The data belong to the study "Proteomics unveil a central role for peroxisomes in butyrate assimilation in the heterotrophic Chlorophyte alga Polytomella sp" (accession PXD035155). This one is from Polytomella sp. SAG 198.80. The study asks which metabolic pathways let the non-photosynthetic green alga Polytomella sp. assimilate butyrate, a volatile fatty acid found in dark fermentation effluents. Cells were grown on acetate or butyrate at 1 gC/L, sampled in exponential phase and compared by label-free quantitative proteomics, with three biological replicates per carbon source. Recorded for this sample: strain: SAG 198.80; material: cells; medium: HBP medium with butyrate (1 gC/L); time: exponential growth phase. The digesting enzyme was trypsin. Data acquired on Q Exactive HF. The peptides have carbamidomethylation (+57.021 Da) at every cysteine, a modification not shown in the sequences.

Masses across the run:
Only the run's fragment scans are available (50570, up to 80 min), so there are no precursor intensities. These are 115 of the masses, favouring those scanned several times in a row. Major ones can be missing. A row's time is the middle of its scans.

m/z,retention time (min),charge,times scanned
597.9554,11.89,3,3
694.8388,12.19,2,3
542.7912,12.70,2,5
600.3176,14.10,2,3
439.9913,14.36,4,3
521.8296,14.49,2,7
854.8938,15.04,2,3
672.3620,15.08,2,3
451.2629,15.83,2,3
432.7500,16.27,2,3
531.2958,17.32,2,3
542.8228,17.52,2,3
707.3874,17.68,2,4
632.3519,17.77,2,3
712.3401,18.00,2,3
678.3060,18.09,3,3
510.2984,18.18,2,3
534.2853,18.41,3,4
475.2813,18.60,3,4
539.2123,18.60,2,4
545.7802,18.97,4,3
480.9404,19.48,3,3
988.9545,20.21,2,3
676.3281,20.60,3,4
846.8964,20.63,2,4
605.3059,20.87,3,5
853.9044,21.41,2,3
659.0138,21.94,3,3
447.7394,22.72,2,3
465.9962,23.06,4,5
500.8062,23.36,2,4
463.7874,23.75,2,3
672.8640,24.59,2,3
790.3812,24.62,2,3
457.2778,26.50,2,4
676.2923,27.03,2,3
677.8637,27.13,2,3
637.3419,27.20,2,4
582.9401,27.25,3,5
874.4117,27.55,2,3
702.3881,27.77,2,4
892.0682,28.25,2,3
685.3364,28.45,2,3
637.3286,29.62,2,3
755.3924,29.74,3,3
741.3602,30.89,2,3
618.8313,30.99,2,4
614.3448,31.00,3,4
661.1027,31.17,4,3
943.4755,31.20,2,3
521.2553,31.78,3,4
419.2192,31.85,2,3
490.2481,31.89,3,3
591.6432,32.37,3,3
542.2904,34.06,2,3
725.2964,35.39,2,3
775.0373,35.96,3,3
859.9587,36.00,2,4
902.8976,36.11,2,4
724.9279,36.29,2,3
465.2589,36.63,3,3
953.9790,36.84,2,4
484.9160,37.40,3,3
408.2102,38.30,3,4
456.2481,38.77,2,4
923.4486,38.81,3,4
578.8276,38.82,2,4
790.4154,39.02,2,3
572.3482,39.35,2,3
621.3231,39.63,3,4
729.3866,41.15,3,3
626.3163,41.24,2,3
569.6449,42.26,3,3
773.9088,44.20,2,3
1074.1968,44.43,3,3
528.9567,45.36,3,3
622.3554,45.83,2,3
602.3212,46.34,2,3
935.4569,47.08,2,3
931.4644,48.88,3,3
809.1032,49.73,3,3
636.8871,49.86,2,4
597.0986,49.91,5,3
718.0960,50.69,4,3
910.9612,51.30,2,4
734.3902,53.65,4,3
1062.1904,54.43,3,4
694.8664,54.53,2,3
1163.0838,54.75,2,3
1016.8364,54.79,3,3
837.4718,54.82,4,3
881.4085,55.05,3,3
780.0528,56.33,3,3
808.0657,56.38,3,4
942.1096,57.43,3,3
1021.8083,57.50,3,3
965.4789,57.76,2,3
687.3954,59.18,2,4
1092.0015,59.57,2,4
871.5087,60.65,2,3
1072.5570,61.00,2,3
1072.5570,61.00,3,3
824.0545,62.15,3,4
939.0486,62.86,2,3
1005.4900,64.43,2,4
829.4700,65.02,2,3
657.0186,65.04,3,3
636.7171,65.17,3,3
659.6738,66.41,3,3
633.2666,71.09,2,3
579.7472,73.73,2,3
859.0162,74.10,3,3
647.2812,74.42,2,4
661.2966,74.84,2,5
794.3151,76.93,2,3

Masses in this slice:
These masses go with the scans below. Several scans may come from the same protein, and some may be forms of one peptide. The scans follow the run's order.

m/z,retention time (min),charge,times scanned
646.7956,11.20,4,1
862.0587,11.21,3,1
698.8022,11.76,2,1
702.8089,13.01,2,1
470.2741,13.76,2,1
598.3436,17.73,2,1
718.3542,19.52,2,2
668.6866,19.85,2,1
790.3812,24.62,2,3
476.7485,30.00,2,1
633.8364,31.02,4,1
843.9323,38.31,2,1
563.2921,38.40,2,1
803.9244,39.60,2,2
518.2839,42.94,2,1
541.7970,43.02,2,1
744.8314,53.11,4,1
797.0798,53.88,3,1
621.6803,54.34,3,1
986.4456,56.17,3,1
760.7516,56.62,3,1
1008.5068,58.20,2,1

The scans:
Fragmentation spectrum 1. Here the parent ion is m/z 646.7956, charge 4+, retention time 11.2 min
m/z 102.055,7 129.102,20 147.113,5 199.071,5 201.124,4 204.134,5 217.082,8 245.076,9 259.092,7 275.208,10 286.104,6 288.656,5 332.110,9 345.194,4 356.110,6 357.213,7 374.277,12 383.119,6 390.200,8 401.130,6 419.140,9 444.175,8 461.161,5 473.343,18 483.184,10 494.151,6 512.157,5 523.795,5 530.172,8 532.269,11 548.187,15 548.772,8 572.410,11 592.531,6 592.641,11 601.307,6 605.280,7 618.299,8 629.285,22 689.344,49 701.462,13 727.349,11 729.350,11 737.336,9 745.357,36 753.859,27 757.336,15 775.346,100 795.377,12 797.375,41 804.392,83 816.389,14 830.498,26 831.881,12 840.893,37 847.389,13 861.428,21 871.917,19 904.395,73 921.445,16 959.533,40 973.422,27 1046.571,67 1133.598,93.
Suggested sequence: KVESSDEESSEDESSEEEVVVKK, 99%
From: RRM domain-containing protein (PPAR00522_LOCUS21286, A0A7S0VK70, Polytomella parva)
Fragment annotation: {"Imm-E": 102.055, "y1-H2O": 129.102, "y1": 147.113, "int(ES-H2O)": 199.071, "int(ES)": 217.082, "int(DE)": 245.076, "int(EE)": 259.092, "y2": 275.208, "int(SDE)": 332.110, "b3": 357.213, "y3": 374.277, "int(ESSD)": 419.140, "y4": 473.343, "y9++": 523.795, "y5": 572.410, "b6-NH3": 629.285, "y12++": 689.344, "y6": 701.462, "y13-NH3++": 745.357, "y13++": 753.859, "b7-H2O": 757.336, "b7": 775.346, "y14++": 797.375, "y7": 830.498, "y15-H2O++": 831.881, "y15++": 840.893, "b8": 904.395, "y8": 959.533, "b9-H2O": 973.422, "y9": 1046.571, "y10": 1133.598}

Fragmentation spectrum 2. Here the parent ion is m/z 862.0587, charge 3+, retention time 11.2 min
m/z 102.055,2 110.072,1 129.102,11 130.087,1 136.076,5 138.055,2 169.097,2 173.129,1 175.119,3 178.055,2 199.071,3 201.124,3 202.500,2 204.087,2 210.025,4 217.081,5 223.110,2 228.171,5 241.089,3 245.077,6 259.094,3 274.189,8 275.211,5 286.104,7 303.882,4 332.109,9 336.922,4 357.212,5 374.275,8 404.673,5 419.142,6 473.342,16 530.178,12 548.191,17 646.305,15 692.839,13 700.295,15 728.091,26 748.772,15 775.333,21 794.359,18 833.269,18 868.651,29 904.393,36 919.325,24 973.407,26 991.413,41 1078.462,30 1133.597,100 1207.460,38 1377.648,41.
Same neutral mass as scan 1, in a different charge state and at about the same time. Recurring here: scan 1's b3, b7, b8, y2, y3, y4 and y10.
Suggested sequence: KVESSDEESSEDESSEEEVVVKK, 99%
From: RRM domain-containing protein (PPAR00522_LOCUS21286, A0A7S0VK70, Polytomella parva)
Fragment annotation: {"Imm-E": 102.055, "y1-H2O": 129.102, "y1-NH3": 130.087, "int(ES-H2O)": 199.071, "int(ES)": 217.081, "b2": 228.171, "int(DE)": 245.077, "y2": 275.211, "int(SDE)": 332.109, "b3": 357.212, "y3": 374.275, "int(ESSD)": 419.142, "y4": 473.342, "b6": 646.305, "b7": 775.333, "b8": 904.393, "b9-H2O": 973.407, "b9": 991.413, "b10": 1078.462, "y10": 1133.597, "y12": 1377.648}

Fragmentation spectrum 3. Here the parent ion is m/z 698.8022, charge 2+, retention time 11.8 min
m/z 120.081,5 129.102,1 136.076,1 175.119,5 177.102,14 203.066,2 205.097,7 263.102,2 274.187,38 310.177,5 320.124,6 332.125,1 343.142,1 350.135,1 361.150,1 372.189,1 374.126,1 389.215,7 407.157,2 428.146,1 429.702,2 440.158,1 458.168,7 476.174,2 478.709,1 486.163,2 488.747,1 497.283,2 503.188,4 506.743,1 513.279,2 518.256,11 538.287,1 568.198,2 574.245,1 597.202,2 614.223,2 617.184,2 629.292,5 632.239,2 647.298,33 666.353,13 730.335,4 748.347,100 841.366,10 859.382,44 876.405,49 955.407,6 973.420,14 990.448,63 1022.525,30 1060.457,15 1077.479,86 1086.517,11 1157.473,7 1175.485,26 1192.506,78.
Suggested sequence: GFDSNQTEEDVR, 99%
From: RRM domain-containing protein (PPAR00522_LOCUS21286, A0A7S0VK70, Polytomella parva)
Fragment annotation: {"Imm-F": 120.081, "y1": 175.119, "a2": 177.102, "int(DS)": 203.066, "b2": 205.097, "int(FD)": 263.102, "y2": 274.187, "b3": 320.124, "int(FDS-H2O)": 332.125, "int(FDS)": 350.135, "y3-NH3": 372.189, "y3": 389.215, "b4": 407.157, "y7-H2O++": 429.702, "b5-H2O": 503.188, "y4": 518.256, "y5-H2O": 629.292, "y5": 647.298, "y6-H2O": 730.335, "y6": 748.347, "y7-NH3": 859.382, "y7": 876.405, "y8-NH3": 973.420, "y8": 990.448, "y9-NH3": 1060.457, "y9": 1077.479, "y10-NH3": 1175.485, "y10": 1192.506}

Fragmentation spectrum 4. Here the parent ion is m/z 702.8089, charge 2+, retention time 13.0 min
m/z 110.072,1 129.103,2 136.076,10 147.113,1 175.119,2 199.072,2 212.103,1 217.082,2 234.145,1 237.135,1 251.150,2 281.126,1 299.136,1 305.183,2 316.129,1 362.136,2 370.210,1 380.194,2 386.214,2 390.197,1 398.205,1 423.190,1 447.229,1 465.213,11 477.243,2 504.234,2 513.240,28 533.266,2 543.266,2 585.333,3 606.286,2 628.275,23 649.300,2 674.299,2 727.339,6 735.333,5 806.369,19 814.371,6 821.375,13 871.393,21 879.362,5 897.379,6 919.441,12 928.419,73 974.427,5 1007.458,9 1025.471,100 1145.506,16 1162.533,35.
Suggested sequence: ESYPGGSVYCASK, 99%
From: Ketoreductase domain-containing protein (PPAR00522_LOCUS1396, A0A7S0UK52, Polytomella parva)
Fragment annotation: {"y1-H2O": 129.103, "Imm-Y": 136.076, "y1": 147.113, "b2-H2O": 199.072, "int(PGG)": 212.103, "b2": 217.082, "y2": 234.145, "int(PGGS)": 299.136, "y3": 305.183, "b3-H2O": 362.136, "int(PGGSV)": 398.205, "y4": 465.213, "y10-H2O++": 504.234, "y10++": 513.240, "y5": 628.275, "y6": 727.339, "y7": 814.371, "y8": 871.393, "y9": 928.419, "y10-H2O": 1007.458, "y10": 1025.471}

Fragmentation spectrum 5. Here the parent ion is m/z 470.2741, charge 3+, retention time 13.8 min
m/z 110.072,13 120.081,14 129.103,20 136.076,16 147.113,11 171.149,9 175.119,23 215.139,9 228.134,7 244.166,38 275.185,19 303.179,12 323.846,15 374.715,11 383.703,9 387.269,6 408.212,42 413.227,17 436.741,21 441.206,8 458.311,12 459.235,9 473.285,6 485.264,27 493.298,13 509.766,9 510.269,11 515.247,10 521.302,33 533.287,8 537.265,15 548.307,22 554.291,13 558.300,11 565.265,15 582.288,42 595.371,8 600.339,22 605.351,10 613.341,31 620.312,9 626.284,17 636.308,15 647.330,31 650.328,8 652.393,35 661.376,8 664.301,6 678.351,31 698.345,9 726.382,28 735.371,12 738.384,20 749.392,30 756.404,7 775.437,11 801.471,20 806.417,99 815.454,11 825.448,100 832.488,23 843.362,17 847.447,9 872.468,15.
Suggested sequence: GRGHLINISSVAGK, 90%
From: Ketoreductase domain-containing protein (PPAR00522_LOCUS1396, A0A7S0UK52, Polytomella parva)
Fragment annotation: {"Imm-H": 110.072, "y1-H2O": 129.103, "y1": 147.113, "b7++": 374.715, "b4": 408.212, "a5": 493.298, "b5": 521.302, "y6": 548.307, "y8": 775.437}

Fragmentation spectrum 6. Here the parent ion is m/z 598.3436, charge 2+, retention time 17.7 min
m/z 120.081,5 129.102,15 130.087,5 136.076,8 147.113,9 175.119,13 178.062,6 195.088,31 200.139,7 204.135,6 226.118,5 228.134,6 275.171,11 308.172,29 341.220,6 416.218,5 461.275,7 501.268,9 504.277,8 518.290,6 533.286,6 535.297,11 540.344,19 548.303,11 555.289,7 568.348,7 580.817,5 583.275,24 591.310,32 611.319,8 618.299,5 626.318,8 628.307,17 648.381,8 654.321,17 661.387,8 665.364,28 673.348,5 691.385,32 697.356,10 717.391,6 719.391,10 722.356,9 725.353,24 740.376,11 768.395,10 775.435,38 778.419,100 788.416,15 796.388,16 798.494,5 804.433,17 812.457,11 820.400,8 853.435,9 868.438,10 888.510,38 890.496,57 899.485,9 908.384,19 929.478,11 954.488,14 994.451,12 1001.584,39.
Compared with scan 5, this peptide measures about 213.13 Da lighter. Shared peaks include scan 5's y1, y6 and y8. Shifted by that mass: that scan's b4 to 195.088 (b2 here), b5 to 308.172 (b3 here).
Suggested sequence: GHLINISSVAGK, 99%
From: Ketoreductase domain-containing protein (PPAR00522_LOCUS1396, A0A7S0UK52, Polytomella parva)
Fragment annotation: {"y1-H2O": 129.102, "y1-NH3": 130.087, "y1": 147.113, "b2": 195.088, "y2": 204.135, "int(VAG)": 228.134, "y3": 275.171, "b3": 308.172, "int(LIN)": 341.220, "y5": 461.275, "b5": 535.297, "y6": 548.303, "b6": 648.381, "y7": 661.387, "y8": 775.435, "b8-H2O": 804.433, "y9": 888.510, "y10": 1001.584}

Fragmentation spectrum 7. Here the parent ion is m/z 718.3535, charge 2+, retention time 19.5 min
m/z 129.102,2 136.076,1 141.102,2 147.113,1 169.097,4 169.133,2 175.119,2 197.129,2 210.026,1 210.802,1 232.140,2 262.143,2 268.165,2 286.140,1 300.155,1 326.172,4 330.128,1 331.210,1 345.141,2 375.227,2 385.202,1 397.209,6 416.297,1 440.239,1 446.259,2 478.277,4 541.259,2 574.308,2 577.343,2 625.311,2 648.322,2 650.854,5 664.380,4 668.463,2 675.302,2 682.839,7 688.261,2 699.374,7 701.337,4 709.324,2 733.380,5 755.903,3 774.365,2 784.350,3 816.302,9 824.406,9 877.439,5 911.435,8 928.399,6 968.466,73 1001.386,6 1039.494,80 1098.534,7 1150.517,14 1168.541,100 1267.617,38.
Suggested sequence: APVEAGSCSVFVGR, 99%
From: RRM domain-containing protein (PPAR00522_LOCUS21286, A0A7S0VK70, Polytomella parva)
Fragment annotation: {"a2": 141.102, "b2": 169.097, "int(PV-CO)": 169.133, "y1": 175.119, "int(PV)": 197.129, "y2": 232.140, "b3": 268.165, "int(VEA)": 300.155, "int(PVE)": 326.172, "y3": 331.210, "int(EAGS)": 345.141, "b4": 397.209, "y4": 478.277, "int(PVEAGS)": 541.259, "y5": 577.343, "y12-H2O++": 625.311, "y6": 664.380, "y13++": 682.839, "y7": 824.406, "y8": 911.435, "y9": 968.466, "y10": 1039.494, "y11-H2O": 1150.517, "y11": 1168.541, "y12": 1267.617}

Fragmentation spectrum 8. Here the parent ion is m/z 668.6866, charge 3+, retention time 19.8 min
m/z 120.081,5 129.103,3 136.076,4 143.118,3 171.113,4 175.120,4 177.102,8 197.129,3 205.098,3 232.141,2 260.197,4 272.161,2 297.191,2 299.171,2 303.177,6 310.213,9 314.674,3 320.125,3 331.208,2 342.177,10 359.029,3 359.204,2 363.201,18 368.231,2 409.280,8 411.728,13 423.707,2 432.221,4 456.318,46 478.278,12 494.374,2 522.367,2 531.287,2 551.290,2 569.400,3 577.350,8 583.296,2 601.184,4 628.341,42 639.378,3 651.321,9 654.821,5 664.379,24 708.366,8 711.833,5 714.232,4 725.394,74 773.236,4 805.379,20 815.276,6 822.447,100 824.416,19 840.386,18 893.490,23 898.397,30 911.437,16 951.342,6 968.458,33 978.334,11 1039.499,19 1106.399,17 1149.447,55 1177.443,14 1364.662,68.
Suggested sequence: AVTPAKAPVEAGSCSVFVGR as its M+1 isotope, 99%
From: RRM domain-containing protein (PPAR00522_LOCUS21286, A0A7S0VK70, Polytomella parva)
Fragment annotation: {"Imm-F": 120.081, "a2": 143.118, "b2": 171.113, "y1": 175.120, "y2": 232.141, "b3": 272.161, "int(PAK)": 297.191, "y3": 331.208, "int(PAKA)": 368.231, "y4": 478.278, "y5": 577.350, "b7": 639.378, "y6": 664.379, "y7": 824.416, "y8": 911.437, "y9": 968.458, "y10": 1039.499, "y13": 1364.662}

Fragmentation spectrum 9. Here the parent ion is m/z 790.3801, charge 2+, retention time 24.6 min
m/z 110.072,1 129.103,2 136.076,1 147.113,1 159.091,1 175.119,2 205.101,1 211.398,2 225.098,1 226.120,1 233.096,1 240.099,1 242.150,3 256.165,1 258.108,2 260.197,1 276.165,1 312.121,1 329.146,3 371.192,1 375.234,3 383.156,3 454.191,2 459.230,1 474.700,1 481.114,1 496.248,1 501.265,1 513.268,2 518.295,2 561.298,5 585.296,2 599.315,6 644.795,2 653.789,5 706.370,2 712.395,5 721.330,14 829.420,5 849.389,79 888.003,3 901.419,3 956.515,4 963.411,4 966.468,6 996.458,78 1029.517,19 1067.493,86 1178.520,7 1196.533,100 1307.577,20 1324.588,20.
Suggested sequence: AALQEAFGACGEVTR, 99%
From: RRM domain-containing protein (PPAR00522_LOCUS21286, A0A7S0VK70, Polytomella parva)
Fragment annotation: {"y1": 175.119, "int(QE-H2O)": 240.099, "int(LQ)": 242.150, "b3": 256.165, "int(QE)": 258.108, "y2": 276.165, "int(QEA)": 329.146, "int(LQE)": 371.192, "y3": 375.234, "b5": 513.268, "y5": 561.298, "y12-H2O++": 653.789, "y6": 721.330, "y8": 849.389, "y9": 996.458, "y10": 1067.493, "y11-H2O": 1178.520, "y11": 1196.533, "y12-NH3": 1307.577, "y12": 1324.588}

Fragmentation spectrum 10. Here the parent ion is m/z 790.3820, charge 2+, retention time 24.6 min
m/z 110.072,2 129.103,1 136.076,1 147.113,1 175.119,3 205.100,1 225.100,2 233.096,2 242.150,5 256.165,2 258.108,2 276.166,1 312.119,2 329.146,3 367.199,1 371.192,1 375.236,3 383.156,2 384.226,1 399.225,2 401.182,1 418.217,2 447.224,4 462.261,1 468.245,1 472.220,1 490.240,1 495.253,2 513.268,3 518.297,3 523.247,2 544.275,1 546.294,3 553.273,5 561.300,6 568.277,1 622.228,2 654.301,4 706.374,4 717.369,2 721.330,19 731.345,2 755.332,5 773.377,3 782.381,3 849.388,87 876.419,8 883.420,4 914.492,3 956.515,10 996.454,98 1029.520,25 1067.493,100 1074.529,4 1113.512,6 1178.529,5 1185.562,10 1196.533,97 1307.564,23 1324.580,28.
The same precursor as scan 9 and at about the same time. The peaks in common include scan 9's y3, y5, y6, y8, y9, y10, y11 and y12.
Suggested sequence: AALQEAFGACGEVTR, 99%
From: RRM domain-containing protein (PPAR00522_LOCUS21286, A0A7S0VK70, Polytomella parva)
Fragment annotation: {"y1": 175.119, "int(LQ)": 242.150, "b3": 256.165, "int(QE)": 258.108, "y2": 276.166, "int(QEA)": 329.146, "b4-NH3": 367.199, "int(LQE)": 371.192, "y3": 375.236, "b4": 384.226, "b5-H2O": 495.253, "b5": 513.268, "y5-NH3": 544.275, "y5": 561.300, "y6": 721.330, "y8": 849.388, "y9": 996.454, "y10": 1067.493, "y11-H2O": 1178.529, "y11": 1196.533, "y12-NH3": 1307.564, "y12": 1324.580}

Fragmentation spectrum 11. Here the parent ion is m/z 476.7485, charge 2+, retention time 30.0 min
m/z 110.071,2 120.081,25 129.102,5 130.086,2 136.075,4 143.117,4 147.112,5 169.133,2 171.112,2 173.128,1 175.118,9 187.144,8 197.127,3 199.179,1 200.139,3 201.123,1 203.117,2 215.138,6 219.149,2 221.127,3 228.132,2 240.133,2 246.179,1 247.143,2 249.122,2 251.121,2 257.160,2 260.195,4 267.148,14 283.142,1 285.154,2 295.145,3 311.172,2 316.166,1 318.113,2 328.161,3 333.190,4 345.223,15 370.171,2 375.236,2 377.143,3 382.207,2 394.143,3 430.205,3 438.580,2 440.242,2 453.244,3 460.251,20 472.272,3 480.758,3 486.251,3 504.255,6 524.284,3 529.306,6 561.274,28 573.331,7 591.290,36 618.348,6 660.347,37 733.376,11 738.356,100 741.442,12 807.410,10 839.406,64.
Suggested sequence: ITFMDAVR, 99%
From: J domain-containing protein (PPAR00522_LOCUS6317, A0A7S0YD63, Polytomella parva)
Fragment annotation: {"Imm-F": 120.081, "int(AV-CO)": 143.117, "int(AV)": 171.112, "y1": 175.118, "a2": 187.144, "b2-H2O": 197.127, "b2": 215.138, "int(TF-CO)": 221.127, "int(TF)": 249.122, "y2-NH3": 257.160, "int(MDA)": 318.113, "y3": 345.223, "int(FMD)": 394.143, "y4": 460.251, "y5": 591.290, "y6": 738.356, "y7": 839.406}

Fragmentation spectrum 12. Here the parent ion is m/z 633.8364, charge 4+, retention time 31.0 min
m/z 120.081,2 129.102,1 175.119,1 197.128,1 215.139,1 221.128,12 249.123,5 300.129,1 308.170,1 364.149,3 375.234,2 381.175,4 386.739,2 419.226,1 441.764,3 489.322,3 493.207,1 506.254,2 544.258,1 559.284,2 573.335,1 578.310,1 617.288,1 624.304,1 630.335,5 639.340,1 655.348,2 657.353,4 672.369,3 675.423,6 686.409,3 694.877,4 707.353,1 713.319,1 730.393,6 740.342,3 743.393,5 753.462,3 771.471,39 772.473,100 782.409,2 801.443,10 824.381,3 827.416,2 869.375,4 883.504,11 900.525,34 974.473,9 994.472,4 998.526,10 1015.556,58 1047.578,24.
Suggested sequence: TKAGELSGTEVAGGNIFVDLNSKPK, 90%
From: RRM domain-containing protein (PPAR00522_LOCUS21286, A0A7S0VK70, Polytomella parva)
Fragment annotation: {"Imm-F": 120.081, "y1-H2O": 129.102, "int(AGGN)": 300.129, "y8-H2O++": 441.764, "y5": 573.335, "y12-H2O++": 657.353, "y6": 686.409, "y13++": 694.877, "y14++": 730.393, "b16++": 743.393, "y7": 801.443, "b9-H2O": 827.416, "y8": 900.525, "b10": 974.473, "y9": 1047.578}

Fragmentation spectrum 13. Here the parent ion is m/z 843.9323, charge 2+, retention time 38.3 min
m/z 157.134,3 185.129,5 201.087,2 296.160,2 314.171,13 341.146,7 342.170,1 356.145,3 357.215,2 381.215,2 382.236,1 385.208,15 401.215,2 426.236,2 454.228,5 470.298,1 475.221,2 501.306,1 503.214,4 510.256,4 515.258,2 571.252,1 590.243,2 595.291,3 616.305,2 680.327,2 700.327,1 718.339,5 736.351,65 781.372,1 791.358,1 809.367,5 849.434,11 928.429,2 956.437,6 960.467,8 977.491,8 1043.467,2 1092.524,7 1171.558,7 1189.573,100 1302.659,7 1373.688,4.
Suggested sequence: AIEALPDQLPEEFSK, 99%
From: Ketoreductase domain-containing protein (PPAR00522_LOCUS1396, A0A7S0UK52, Polytomella parva)
Fragment annotation: {"a2": 157.134, "b2": 185.129, "int(EA)": 201.087, "b3-H2O": 296.160, "b3": 314.171, "int(PDQ)": 341.146, "int(PEE)": 356.145, "a4": 357.215, "y3": 381.215, "b4": 385.208, "int(LPDQ)": 454.228, "int(PEEF)": 503.214, "y4": 510.256, "int(PEEFS)": 590.243, "y10++": 595.291, "int(PDQLPE)": 680.327, "y6-H2O": 718.339, "y6": 736.351, "y7": 849.434, "y8-NH3": 960.467, "y8": 977.491, "y9": 1092.524, "y10-H2O": 1171.558, "y10": 1189.573, "y11": 1302.659, "y12": 1373.688}

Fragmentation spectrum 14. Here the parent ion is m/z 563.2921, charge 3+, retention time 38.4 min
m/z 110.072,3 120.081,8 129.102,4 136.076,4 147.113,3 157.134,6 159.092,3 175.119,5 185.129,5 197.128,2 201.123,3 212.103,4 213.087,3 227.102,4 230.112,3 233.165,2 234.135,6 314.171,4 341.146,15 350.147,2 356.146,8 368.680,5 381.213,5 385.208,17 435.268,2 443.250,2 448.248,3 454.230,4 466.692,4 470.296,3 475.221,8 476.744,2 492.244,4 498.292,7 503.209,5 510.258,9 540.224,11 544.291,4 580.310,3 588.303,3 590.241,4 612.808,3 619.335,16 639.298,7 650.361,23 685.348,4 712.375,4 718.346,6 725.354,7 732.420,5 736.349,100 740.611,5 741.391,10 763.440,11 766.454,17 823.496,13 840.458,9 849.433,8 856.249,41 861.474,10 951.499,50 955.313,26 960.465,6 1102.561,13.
Suggested sequence: AIEALPDQLPEEFSK as its M+1 isotope, 99%
From: Ketoreductase domain-containing protein (PPAR00522_LOCUS1396, A0A7S0UK52, Polytomella parva)
Fragment annotation: {"Imm-F": 120.081, "y1-H2O": 129.102, "y1": 147.113, "a2": 157.134, "b2": 185.129, "int(PD)": 213.087, "int(PE)": 227.102, "b3": 314.171, "int(PDQ)": 341.146, "int(PEE)": 356.146, "y6++": 368.680, "y3": 381.213, "b4": 385.208, "int(LPDQ)": 454.230, "a5": 470.296, "y4-H2O": 492.244, "b5": 498.292, "y4": 510.258, "int(PEEFS)": 590.241, "y5": 639.298, "y6-H2O": 718.346, "y6": 736.349, "y7": 849.433, "y8-NH3": 960.465}

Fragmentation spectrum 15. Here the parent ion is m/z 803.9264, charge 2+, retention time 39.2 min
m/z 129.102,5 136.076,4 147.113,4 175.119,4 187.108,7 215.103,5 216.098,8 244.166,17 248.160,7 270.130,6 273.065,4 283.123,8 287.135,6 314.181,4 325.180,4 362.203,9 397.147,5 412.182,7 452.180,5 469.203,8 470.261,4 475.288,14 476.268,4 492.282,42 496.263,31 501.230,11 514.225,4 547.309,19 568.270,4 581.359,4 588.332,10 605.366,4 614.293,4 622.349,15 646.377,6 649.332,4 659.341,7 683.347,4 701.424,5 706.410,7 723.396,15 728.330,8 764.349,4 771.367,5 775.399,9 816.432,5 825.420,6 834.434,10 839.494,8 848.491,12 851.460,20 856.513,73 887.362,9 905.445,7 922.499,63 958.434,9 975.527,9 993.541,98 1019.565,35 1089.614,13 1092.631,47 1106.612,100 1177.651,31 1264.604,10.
Suggested sequence: EGNNVVSTVTLPFTK as its M+1 isotope, 65%
From: J domain-containing protein (PPAR00522_LOCUS6317, A0A7S0YD63, Polytomella parva), if the peptide is right
Fragment annotation: {"y1-H2O": 129.102, "y1": 147.113, "y2": 248.160, "b4-H2O": 397.147, "y4": 492.282, "b5": 514.225, "y5": 605.366, "y6": 706.410, "y10": 1092.631}

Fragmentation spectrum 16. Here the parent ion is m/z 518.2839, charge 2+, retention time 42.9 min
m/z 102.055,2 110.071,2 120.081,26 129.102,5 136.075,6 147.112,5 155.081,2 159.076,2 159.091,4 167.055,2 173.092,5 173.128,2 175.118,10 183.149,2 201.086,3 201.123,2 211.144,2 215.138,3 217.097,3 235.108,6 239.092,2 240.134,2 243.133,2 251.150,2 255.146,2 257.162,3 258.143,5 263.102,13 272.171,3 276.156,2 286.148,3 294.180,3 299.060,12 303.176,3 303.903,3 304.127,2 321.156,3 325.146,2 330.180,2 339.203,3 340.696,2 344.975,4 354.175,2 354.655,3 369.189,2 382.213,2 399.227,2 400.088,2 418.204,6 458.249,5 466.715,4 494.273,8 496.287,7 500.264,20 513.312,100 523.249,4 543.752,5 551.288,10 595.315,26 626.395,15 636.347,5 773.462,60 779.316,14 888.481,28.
Suggested sequence: FDFLPLQR, 99%
From: UTP25 C-terminal domain-containing protein (PPAR00522_LOCUS3342, A0A7S0YF57, Polytomella parva)
Fragment annotation: {"Imm-F": 120.081, "y1": 175.118, "int(LP-CO)": 183.149, "int(LP)": 211.144, "a2": 235.108, "y4++": 257.162, "b2": 263.102, "y2-NH3": 286.148, "y2": 303.176, "int(PLQ)": 339.203, "y4-NH3": 496.287, "y4": 513.312, "b4": 523.249, "y5": 626.395, "y6": 773.462, "y7": 888.481}

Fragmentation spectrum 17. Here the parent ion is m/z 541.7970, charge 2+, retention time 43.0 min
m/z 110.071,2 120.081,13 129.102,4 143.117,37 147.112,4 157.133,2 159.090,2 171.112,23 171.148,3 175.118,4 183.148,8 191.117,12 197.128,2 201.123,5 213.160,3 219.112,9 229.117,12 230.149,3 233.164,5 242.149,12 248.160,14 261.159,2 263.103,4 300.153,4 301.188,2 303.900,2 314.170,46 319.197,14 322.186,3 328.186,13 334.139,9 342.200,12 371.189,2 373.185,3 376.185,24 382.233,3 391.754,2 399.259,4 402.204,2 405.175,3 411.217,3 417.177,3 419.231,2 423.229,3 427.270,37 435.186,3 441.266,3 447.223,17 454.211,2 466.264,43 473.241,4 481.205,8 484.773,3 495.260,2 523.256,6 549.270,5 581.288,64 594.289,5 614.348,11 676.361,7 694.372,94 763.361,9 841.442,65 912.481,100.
Suggested sequence: GIAFIDFATK, 99%
From: RRM domain-containing protein (PPAR00522_LOCUS21286, A0A7S0VK70, Polytomella parva)
Fragment annotation: {"Imm-F": 120.081, "y1-H2O": 129.102, "a2": 143.117, "y1": 147.112, "b2": 171.112, "int(AF-CO)": 191.117, "int(ID-CO)": 201.123, "int(AF)": 219.112, "int(ID)": 229.117, "y2-H2O": 230.149, "int(FI-CO)": 233.164, "b3": 242.149, "y2": 248.160, "int(FI)": 261.159, "int(DF)": 263.103, "y3-H2O": 301.188, "y3": 319.197, "int(DFA)": 334.139, "int(FID)": 376.185, "int(DFAT)": 435.186, "int(AFID)": 447.223, "y4": 466.264, "int(FIDF)": 523.256, "y5": 581.288, "y6-H2O": 676.361, "y6": 694.372, "y7": 841.442, "y8": 912.481}

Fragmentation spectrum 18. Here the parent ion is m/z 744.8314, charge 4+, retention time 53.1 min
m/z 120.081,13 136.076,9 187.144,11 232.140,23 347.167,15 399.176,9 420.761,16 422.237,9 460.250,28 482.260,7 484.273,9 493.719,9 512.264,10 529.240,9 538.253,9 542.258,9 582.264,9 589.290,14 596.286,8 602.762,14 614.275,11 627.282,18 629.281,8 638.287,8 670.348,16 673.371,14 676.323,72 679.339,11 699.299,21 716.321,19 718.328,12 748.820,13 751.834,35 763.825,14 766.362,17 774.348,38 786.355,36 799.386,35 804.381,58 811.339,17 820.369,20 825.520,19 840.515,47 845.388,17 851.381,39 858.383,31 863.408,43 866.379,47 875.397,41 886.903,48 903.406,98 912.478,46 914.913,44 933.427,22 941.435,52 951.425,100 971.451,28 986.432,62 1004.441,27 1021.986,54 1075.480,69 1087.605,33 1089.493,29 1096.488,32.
Suggested sequence: GFGHIDFETAEAAQAALEYEQSELDGR with a sodium ion in place of a proton (+21.982 Da); the site is not settled, 90%
From: RRM domain-containing protein (PPAR00522_LOCUS21286, A0A7S0VK70, Polytomella parva)
Fragment annotation: {"Imm-F": 120.081, "Imm-Y": 136.076, "y2": 232.140, "y3": 347.167, "b4": 399.176, "y4": 460.250, "b9-H2O++": 493.719, "b5": 512.264, "b10-H2O++": 529.240, "b10++": 538.253, "y5": 589.290, "b11++": 602.762, "b6": 627.282, "b12-H2O++": 629.281, "b12++": 638.287, "y6": 676.323, "y12++": 716.321, "y13++": 751.834, "b7": 774.348, "y7": 804.381, "y15++": 851.381, "a8": 875.397, "y16++": 886.903, "b8": 903.406, "y8": 933.427, "y17++": 951.425, "b9-H2O": 986.432, "b9": 1004.441, "b10": 1075.480, "y9": 1096.488}

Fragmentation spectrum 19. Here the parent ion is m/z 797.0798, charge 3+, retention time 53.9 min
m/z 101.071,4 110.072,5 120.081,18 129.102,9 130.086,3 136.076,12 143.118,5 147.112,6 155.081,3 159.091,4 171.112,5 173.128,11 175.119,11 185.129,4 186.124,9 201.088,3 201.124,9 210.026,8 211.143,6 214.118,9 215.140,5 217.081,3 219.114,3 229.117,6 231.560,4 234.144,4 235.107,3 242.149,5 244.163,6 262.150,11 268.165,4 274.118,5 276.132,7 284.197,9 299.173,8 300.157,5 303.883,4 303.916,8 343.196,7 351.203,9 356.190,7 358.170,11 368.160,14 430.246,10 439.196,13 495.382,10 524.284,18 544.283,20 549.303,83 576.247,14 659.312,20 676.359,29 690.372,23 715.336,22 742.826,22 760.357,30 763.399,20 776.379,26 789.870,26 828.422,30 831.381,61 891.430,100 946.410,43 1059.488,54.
Suggested sequence: NVLDIVGKYDVILDATDNPASR as its M+1 isotope, 70%; or N[+0.9840]VLDIVGKYDVILDATDNPASR, 20%
From: Adenylyltransferase and sulfurtransferase MOCS3 (MOCS3, A0A7S0YKG2, Polytomella parva)
Fragment annotation for the leading candidate: {"Imm-Y": 136.076, "y1": 175.119, "a2": 186.124, "b2": 214.118, "y2": 262.150, "int(LDA)": 300.157, "y4": 430.246, "y5": 544.283, "y6": 659.312, "y7": 760.357}

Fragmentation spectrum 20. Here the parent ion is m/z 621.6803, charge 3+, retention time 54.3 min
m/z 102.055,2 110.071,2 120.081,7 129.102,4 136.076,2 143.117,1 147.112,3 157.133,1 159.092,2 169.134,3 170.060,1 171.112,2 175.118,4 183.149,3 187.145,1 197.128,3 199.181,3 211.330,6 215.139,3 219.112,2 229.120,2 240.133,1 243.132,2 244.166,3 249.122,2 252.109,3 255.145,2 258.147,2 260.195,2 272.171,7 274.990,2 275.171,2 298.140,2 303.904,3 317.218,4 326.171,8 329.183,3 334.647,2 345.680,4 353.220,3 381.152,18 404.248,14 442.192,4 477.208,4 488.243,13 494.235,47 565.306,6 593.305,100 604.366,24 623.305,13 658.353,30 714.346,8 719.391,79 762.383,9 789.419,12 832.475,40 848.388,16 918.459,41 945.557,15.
Suggested sequence: NHEIVPVELIDSISGLK, 99%
From: Serine/threonine-protein kinase RIO2 (PPAR00522_LOCUS5145, A0A7S0UQG2, Polytomella parva)
Fragment annotation: {"Imm-E": 102.055, "Imm-H": 110.071, "y1-H2O": 129.102, "int(GL-CO)": 143.117, "y1": 147.112, "int(VP-CO)": 169.134, "int(GL)": 171.112, "int(VP)": 197.128, "int(EI-CO)": 215.139, "int(ISG-H2O)": 240.133, "int(EI)": 243.132, "b2": 252.109, "int(ISG)": 258.147, "y2": 260.195, "y3": 317.218, "int(PVE)": 326.171, "b6++": 345.680, "b3": 381.152, "y4": 404.248, "b4-NH3": 477.208, "b4": 494.235, "a5": 565.306, "b5": 593.305, "y6": 604.366, "y7": 719.391, "b7": 789.419, "y8": 832.475, "b8": 918.459, "y9": 945.557}

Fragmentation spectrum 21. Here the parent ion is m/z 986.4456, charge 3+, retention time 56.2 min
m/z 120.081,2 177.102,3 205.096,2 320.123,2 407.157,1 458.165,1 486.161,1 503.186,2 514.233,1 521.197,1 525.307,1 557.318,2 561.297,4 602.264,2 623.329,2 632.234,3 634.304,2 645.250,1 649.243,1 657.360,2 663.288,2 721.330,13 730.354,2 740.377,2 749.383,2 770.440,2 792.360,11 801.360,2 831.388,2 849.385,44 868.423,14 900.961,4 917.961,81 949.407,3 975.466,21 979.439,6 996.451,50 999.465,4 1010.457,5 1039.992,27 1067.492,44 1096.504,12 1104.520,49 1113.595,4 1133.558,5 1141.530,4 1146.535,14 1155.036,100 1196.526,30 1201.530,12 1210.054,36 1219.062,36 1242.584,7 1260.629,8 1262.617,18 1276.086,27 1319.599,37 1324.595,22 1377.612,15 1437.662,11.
Compared with scan 10, the neutral mass is about 1377.57 Da heavier. The peaks in common include that scan's y5, y6, y8, y9, y10, y11 and y12.
Suggested sequence: GFDSNQTEEDVRAALQEAFGACGEVTR, 99%
From: RRM domain-containing protein (PPAR00522_LOCUS21286, A0A7S0VK70, Polytomella parva)
Fragment annotation: {"Imm-F": 120.081, "a2": 177.102, "b2": 205.096, "b3": 320.123, "b4": 407.157, "b5-H2O": 503.186, "b5": 521.197, "y5": 561.297, "b6-NH3": 632.234, "y6": 721.330, "y7": 792.360, "y8-H2O": 831.388, "y8": 849.385, "y16++": 868.423, "y17++": 917.961, "y18++": 975.466, "y9-NH3": 979.439, "y9": 996.451, "y19++": 1039.992, "y10": 1067.492, "y20++": 1104.520, "y21-NH3++": 1146.535, "y21++": 1155.036, "y11": 1196.526, "y22-H2O++": 1210.054, "y22++": 1219.062, "y23++": 1276.086, "y24++": 1319.599, "y12": 1324.595, "y13": 1437.662}

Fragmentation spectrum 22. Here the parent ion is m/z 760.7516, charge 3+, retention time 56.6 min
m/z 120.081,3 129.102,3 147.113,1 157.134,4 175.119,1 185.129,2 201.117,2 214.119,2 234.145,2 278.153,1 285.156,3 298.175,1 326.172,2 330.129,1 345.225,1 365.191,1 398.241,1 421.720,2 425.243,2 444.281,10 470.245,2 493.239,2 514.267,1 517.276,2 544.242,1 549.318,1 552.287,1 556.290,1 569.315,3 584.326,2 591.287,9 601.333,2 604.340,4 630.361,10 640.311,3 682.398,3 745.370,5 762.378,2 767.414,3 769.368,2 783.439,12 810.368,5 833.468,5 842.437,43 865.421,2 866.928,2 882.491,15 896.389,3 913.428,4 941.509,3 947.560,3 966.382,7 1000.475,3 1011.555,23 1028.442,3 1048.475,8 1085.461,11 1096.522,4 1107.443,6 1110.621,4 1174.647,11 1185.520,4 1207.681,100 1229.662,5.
Suggested sequence: AAAAILEEFGVPVEVTIVSAHR as its M+1 isotope, 99%
From: phosphoribosylaminoimidazole carboxylase (PPAR00522_LOCUS19010, A0A7S0VHZ4, Polytomella parva)
Fragment annotation: {"Imm-F": 120.081, "int(AI-CO)": 157.134, "y1": 175.119, "int(AI)": 185.129, "b3": 214.119, "b4": 285.156, "int(PVE)": 326.172, "b5": 398.241, "y4": 470.245, "y5-NH3": 552.287, "y5": 569.315, "y11++": 604.340, "y6": 682.398, "y7": 783.439, "y17++": 941.509, "y9": 1011.555, "y10": 1110.621, "y11": 1207.681}

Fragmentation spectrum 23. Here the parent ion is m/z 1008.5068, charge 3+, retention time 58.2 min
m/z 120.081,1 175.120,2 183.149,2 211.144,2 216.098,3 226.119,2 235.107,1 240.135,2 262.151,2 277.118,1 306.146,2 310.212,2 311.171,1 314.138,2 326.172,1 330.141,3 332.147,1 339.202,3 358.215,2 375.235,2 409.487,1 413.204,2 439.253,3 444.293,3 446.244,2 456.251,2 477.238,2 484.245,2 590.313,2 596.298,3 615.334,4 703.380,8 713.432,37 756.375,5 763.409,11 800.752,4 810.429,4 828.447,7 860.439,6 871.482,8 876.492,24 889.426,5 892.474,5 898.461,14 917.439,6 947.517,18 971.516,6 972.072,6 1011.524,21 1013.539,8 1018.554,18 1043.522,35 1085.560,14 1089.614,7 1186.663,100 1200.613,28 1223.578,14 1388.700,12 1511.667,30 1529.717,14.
Suggested sequence: TETVLAAAAAAATSEEFSDPAAAYPQLISR as its M+1 isotope, 90%
From: Uncharacterized protein (PPAR00522_LOCUS14333, A0A7S0VCV6, Polytomella parva)
Fragment annotation: {"Imm-F": 120.081, "y1": 175.120, "int(PQ)": 226.119, "int(FS)": 235.107, "int(PAA)": 240.135, "y2": 262.151, "int(EF)": 277.118, "int(AAY)": 306.146, "int(PAAA)": 311.171, "b3-H2O": 314.138, "b3": 332.147, "int(PQL)": 339.202, "y3-NH3": 358.215, "y3": 375.235, "b4-H2O": 413.204, "b6": 615.334, "y6": 713.432, "b9-H2O": 810.429, "b9": 828.447, "y7": 876.492, "y8": 947.517, "y9": 1018.554, "y10": 1089.614, "y11": 1186.663, "y13": 1388.700}

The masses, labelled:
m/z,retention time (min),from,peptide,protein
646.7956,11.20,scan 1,KVESSDEESSEDESSEEEVVVKK,RRM domain-containing protein (A0A7S0VK70)
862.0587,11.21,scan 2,KVESSDEESSEDESSEEEVVVKK,RRM domain-containing protein (A0A7S0VK70)
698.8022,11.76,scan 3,GFDSNQTEEDVR,RRM domain-containing protein (A0A7S0VK70)
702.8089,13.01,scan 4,ESYPGGSVYCASK,Ketoreductase domain-containing protein (A0A7S0UK52)
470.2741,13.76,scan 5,GRGHLINISSVAGK,Ketoreductase domain-containing protein (A0A7S0UK52)
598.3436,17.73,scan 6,GHLINISSVAGK,Ketoreductase domain-containing protein (A0A7S0UK52)
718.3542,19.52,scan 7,APVEAGSCSVFVGR,RRM domain-containing protein (A0A7S0VK70)
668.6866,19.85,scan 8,AVTPAKAPVEAGSCSVFVGR as its M+1 isotope,RRM domain-containing protein (A0A7S0VK70)
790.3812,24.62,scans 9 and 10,AALQEAFGACGEVTR,RRM domain-containing protein (A0A7S0VK70)
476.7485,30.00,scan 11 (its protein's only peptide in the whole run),ITFMDAVR,J domain-containing protein (A0A7S0YD63) (rests on one peptide)
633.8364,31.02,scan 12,TKAGELSGTEVAGGNIFVDLNSKPK,RRM domain-containing protein (A0A7S0VK70)
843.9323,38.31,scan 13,AIEALPDQLPEEFSK,Ketoreductase domain-containing protein (A0A7S0UK52)
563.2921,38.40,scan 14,AIEALPDQLPEEFSK as its M+1 isotope,Ketoreductase domain-containing protein (A0A7S0UK52)
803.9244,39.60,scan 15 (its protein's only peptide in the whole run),EGNNVVSTVTLPFTK as its M+1 isotope (uncertain),"J domain-containing protein (A0A7S0YD63), if the peptide is right (rests on one peptide)"
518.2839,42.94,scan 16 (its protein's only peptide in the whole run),FDFLPLQR,UTP25 C-terminal domain-containing protein (A0A7S0YF57) (rests on one peptide)
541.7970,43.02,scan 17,GIAFIDFATK,RRM domain-containing protein (A0A7S0VK70)
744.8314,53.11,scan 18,"GFGHIDFETAEAAQAALEYEQSELDGR and a sodium ion in place of a proton (+21.982 Da), position not fixed by the fragments",RRM domain-containing protein (A0A7S0VK70)
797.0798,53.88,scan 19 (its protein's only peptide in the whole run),NVLDIVGKYDVILDATDNPASR as its M+1 isotope (uncertain),MOCS3 (rests on one peptide)
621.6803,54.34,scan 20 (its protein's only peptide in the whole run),NHEIVPVELIDSISGLK,Serine/threonine-protein kinase RIO2 (A0A7S0UQG2) (rests on one peptide)
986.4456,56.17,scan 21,GFDSNQTEEDVRAALQEAFGACGEVTR,RRM domain-containing protein (A0A7S0VK70)
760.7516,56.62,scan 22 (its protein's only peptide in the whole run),AAAAILEEFGVPVEVTIVSAHR as its M+1 isotope,phosphoribosylaminoimidazole carboxylase (A0A7S0VHZ4) (rests on one peptide)
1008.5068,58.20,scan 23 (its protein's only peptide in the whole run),TETVLAAAAAAATSEEFSDPAAAYPQLISR as its M+1 isotope,Uncharacterized protein (A0A7S0VCV6) (rests on one peptide)

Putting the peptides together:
- Scans 1, 2, 3, 7, 8, 9, 10, 12, 17, 18 and 21: 9 peptides of RRM domain-containing protein (PPAR00522_LOCUS21286, A0A7S0VK70, Polytomella parva). These scans cover residues 23-45, 133-152, 188-214, 246-272, 286-295 and 299-323 of its 363 residues.
- Scans 4, 5, 6, 13 and 14: 4 peptides of Ketoreductase domain-containing protein (PPAR00522_LOCUS1396, A0A7S0UK52, Polytomella parva). These scans cover residues 80-94 and 145-171 of its 267 residues.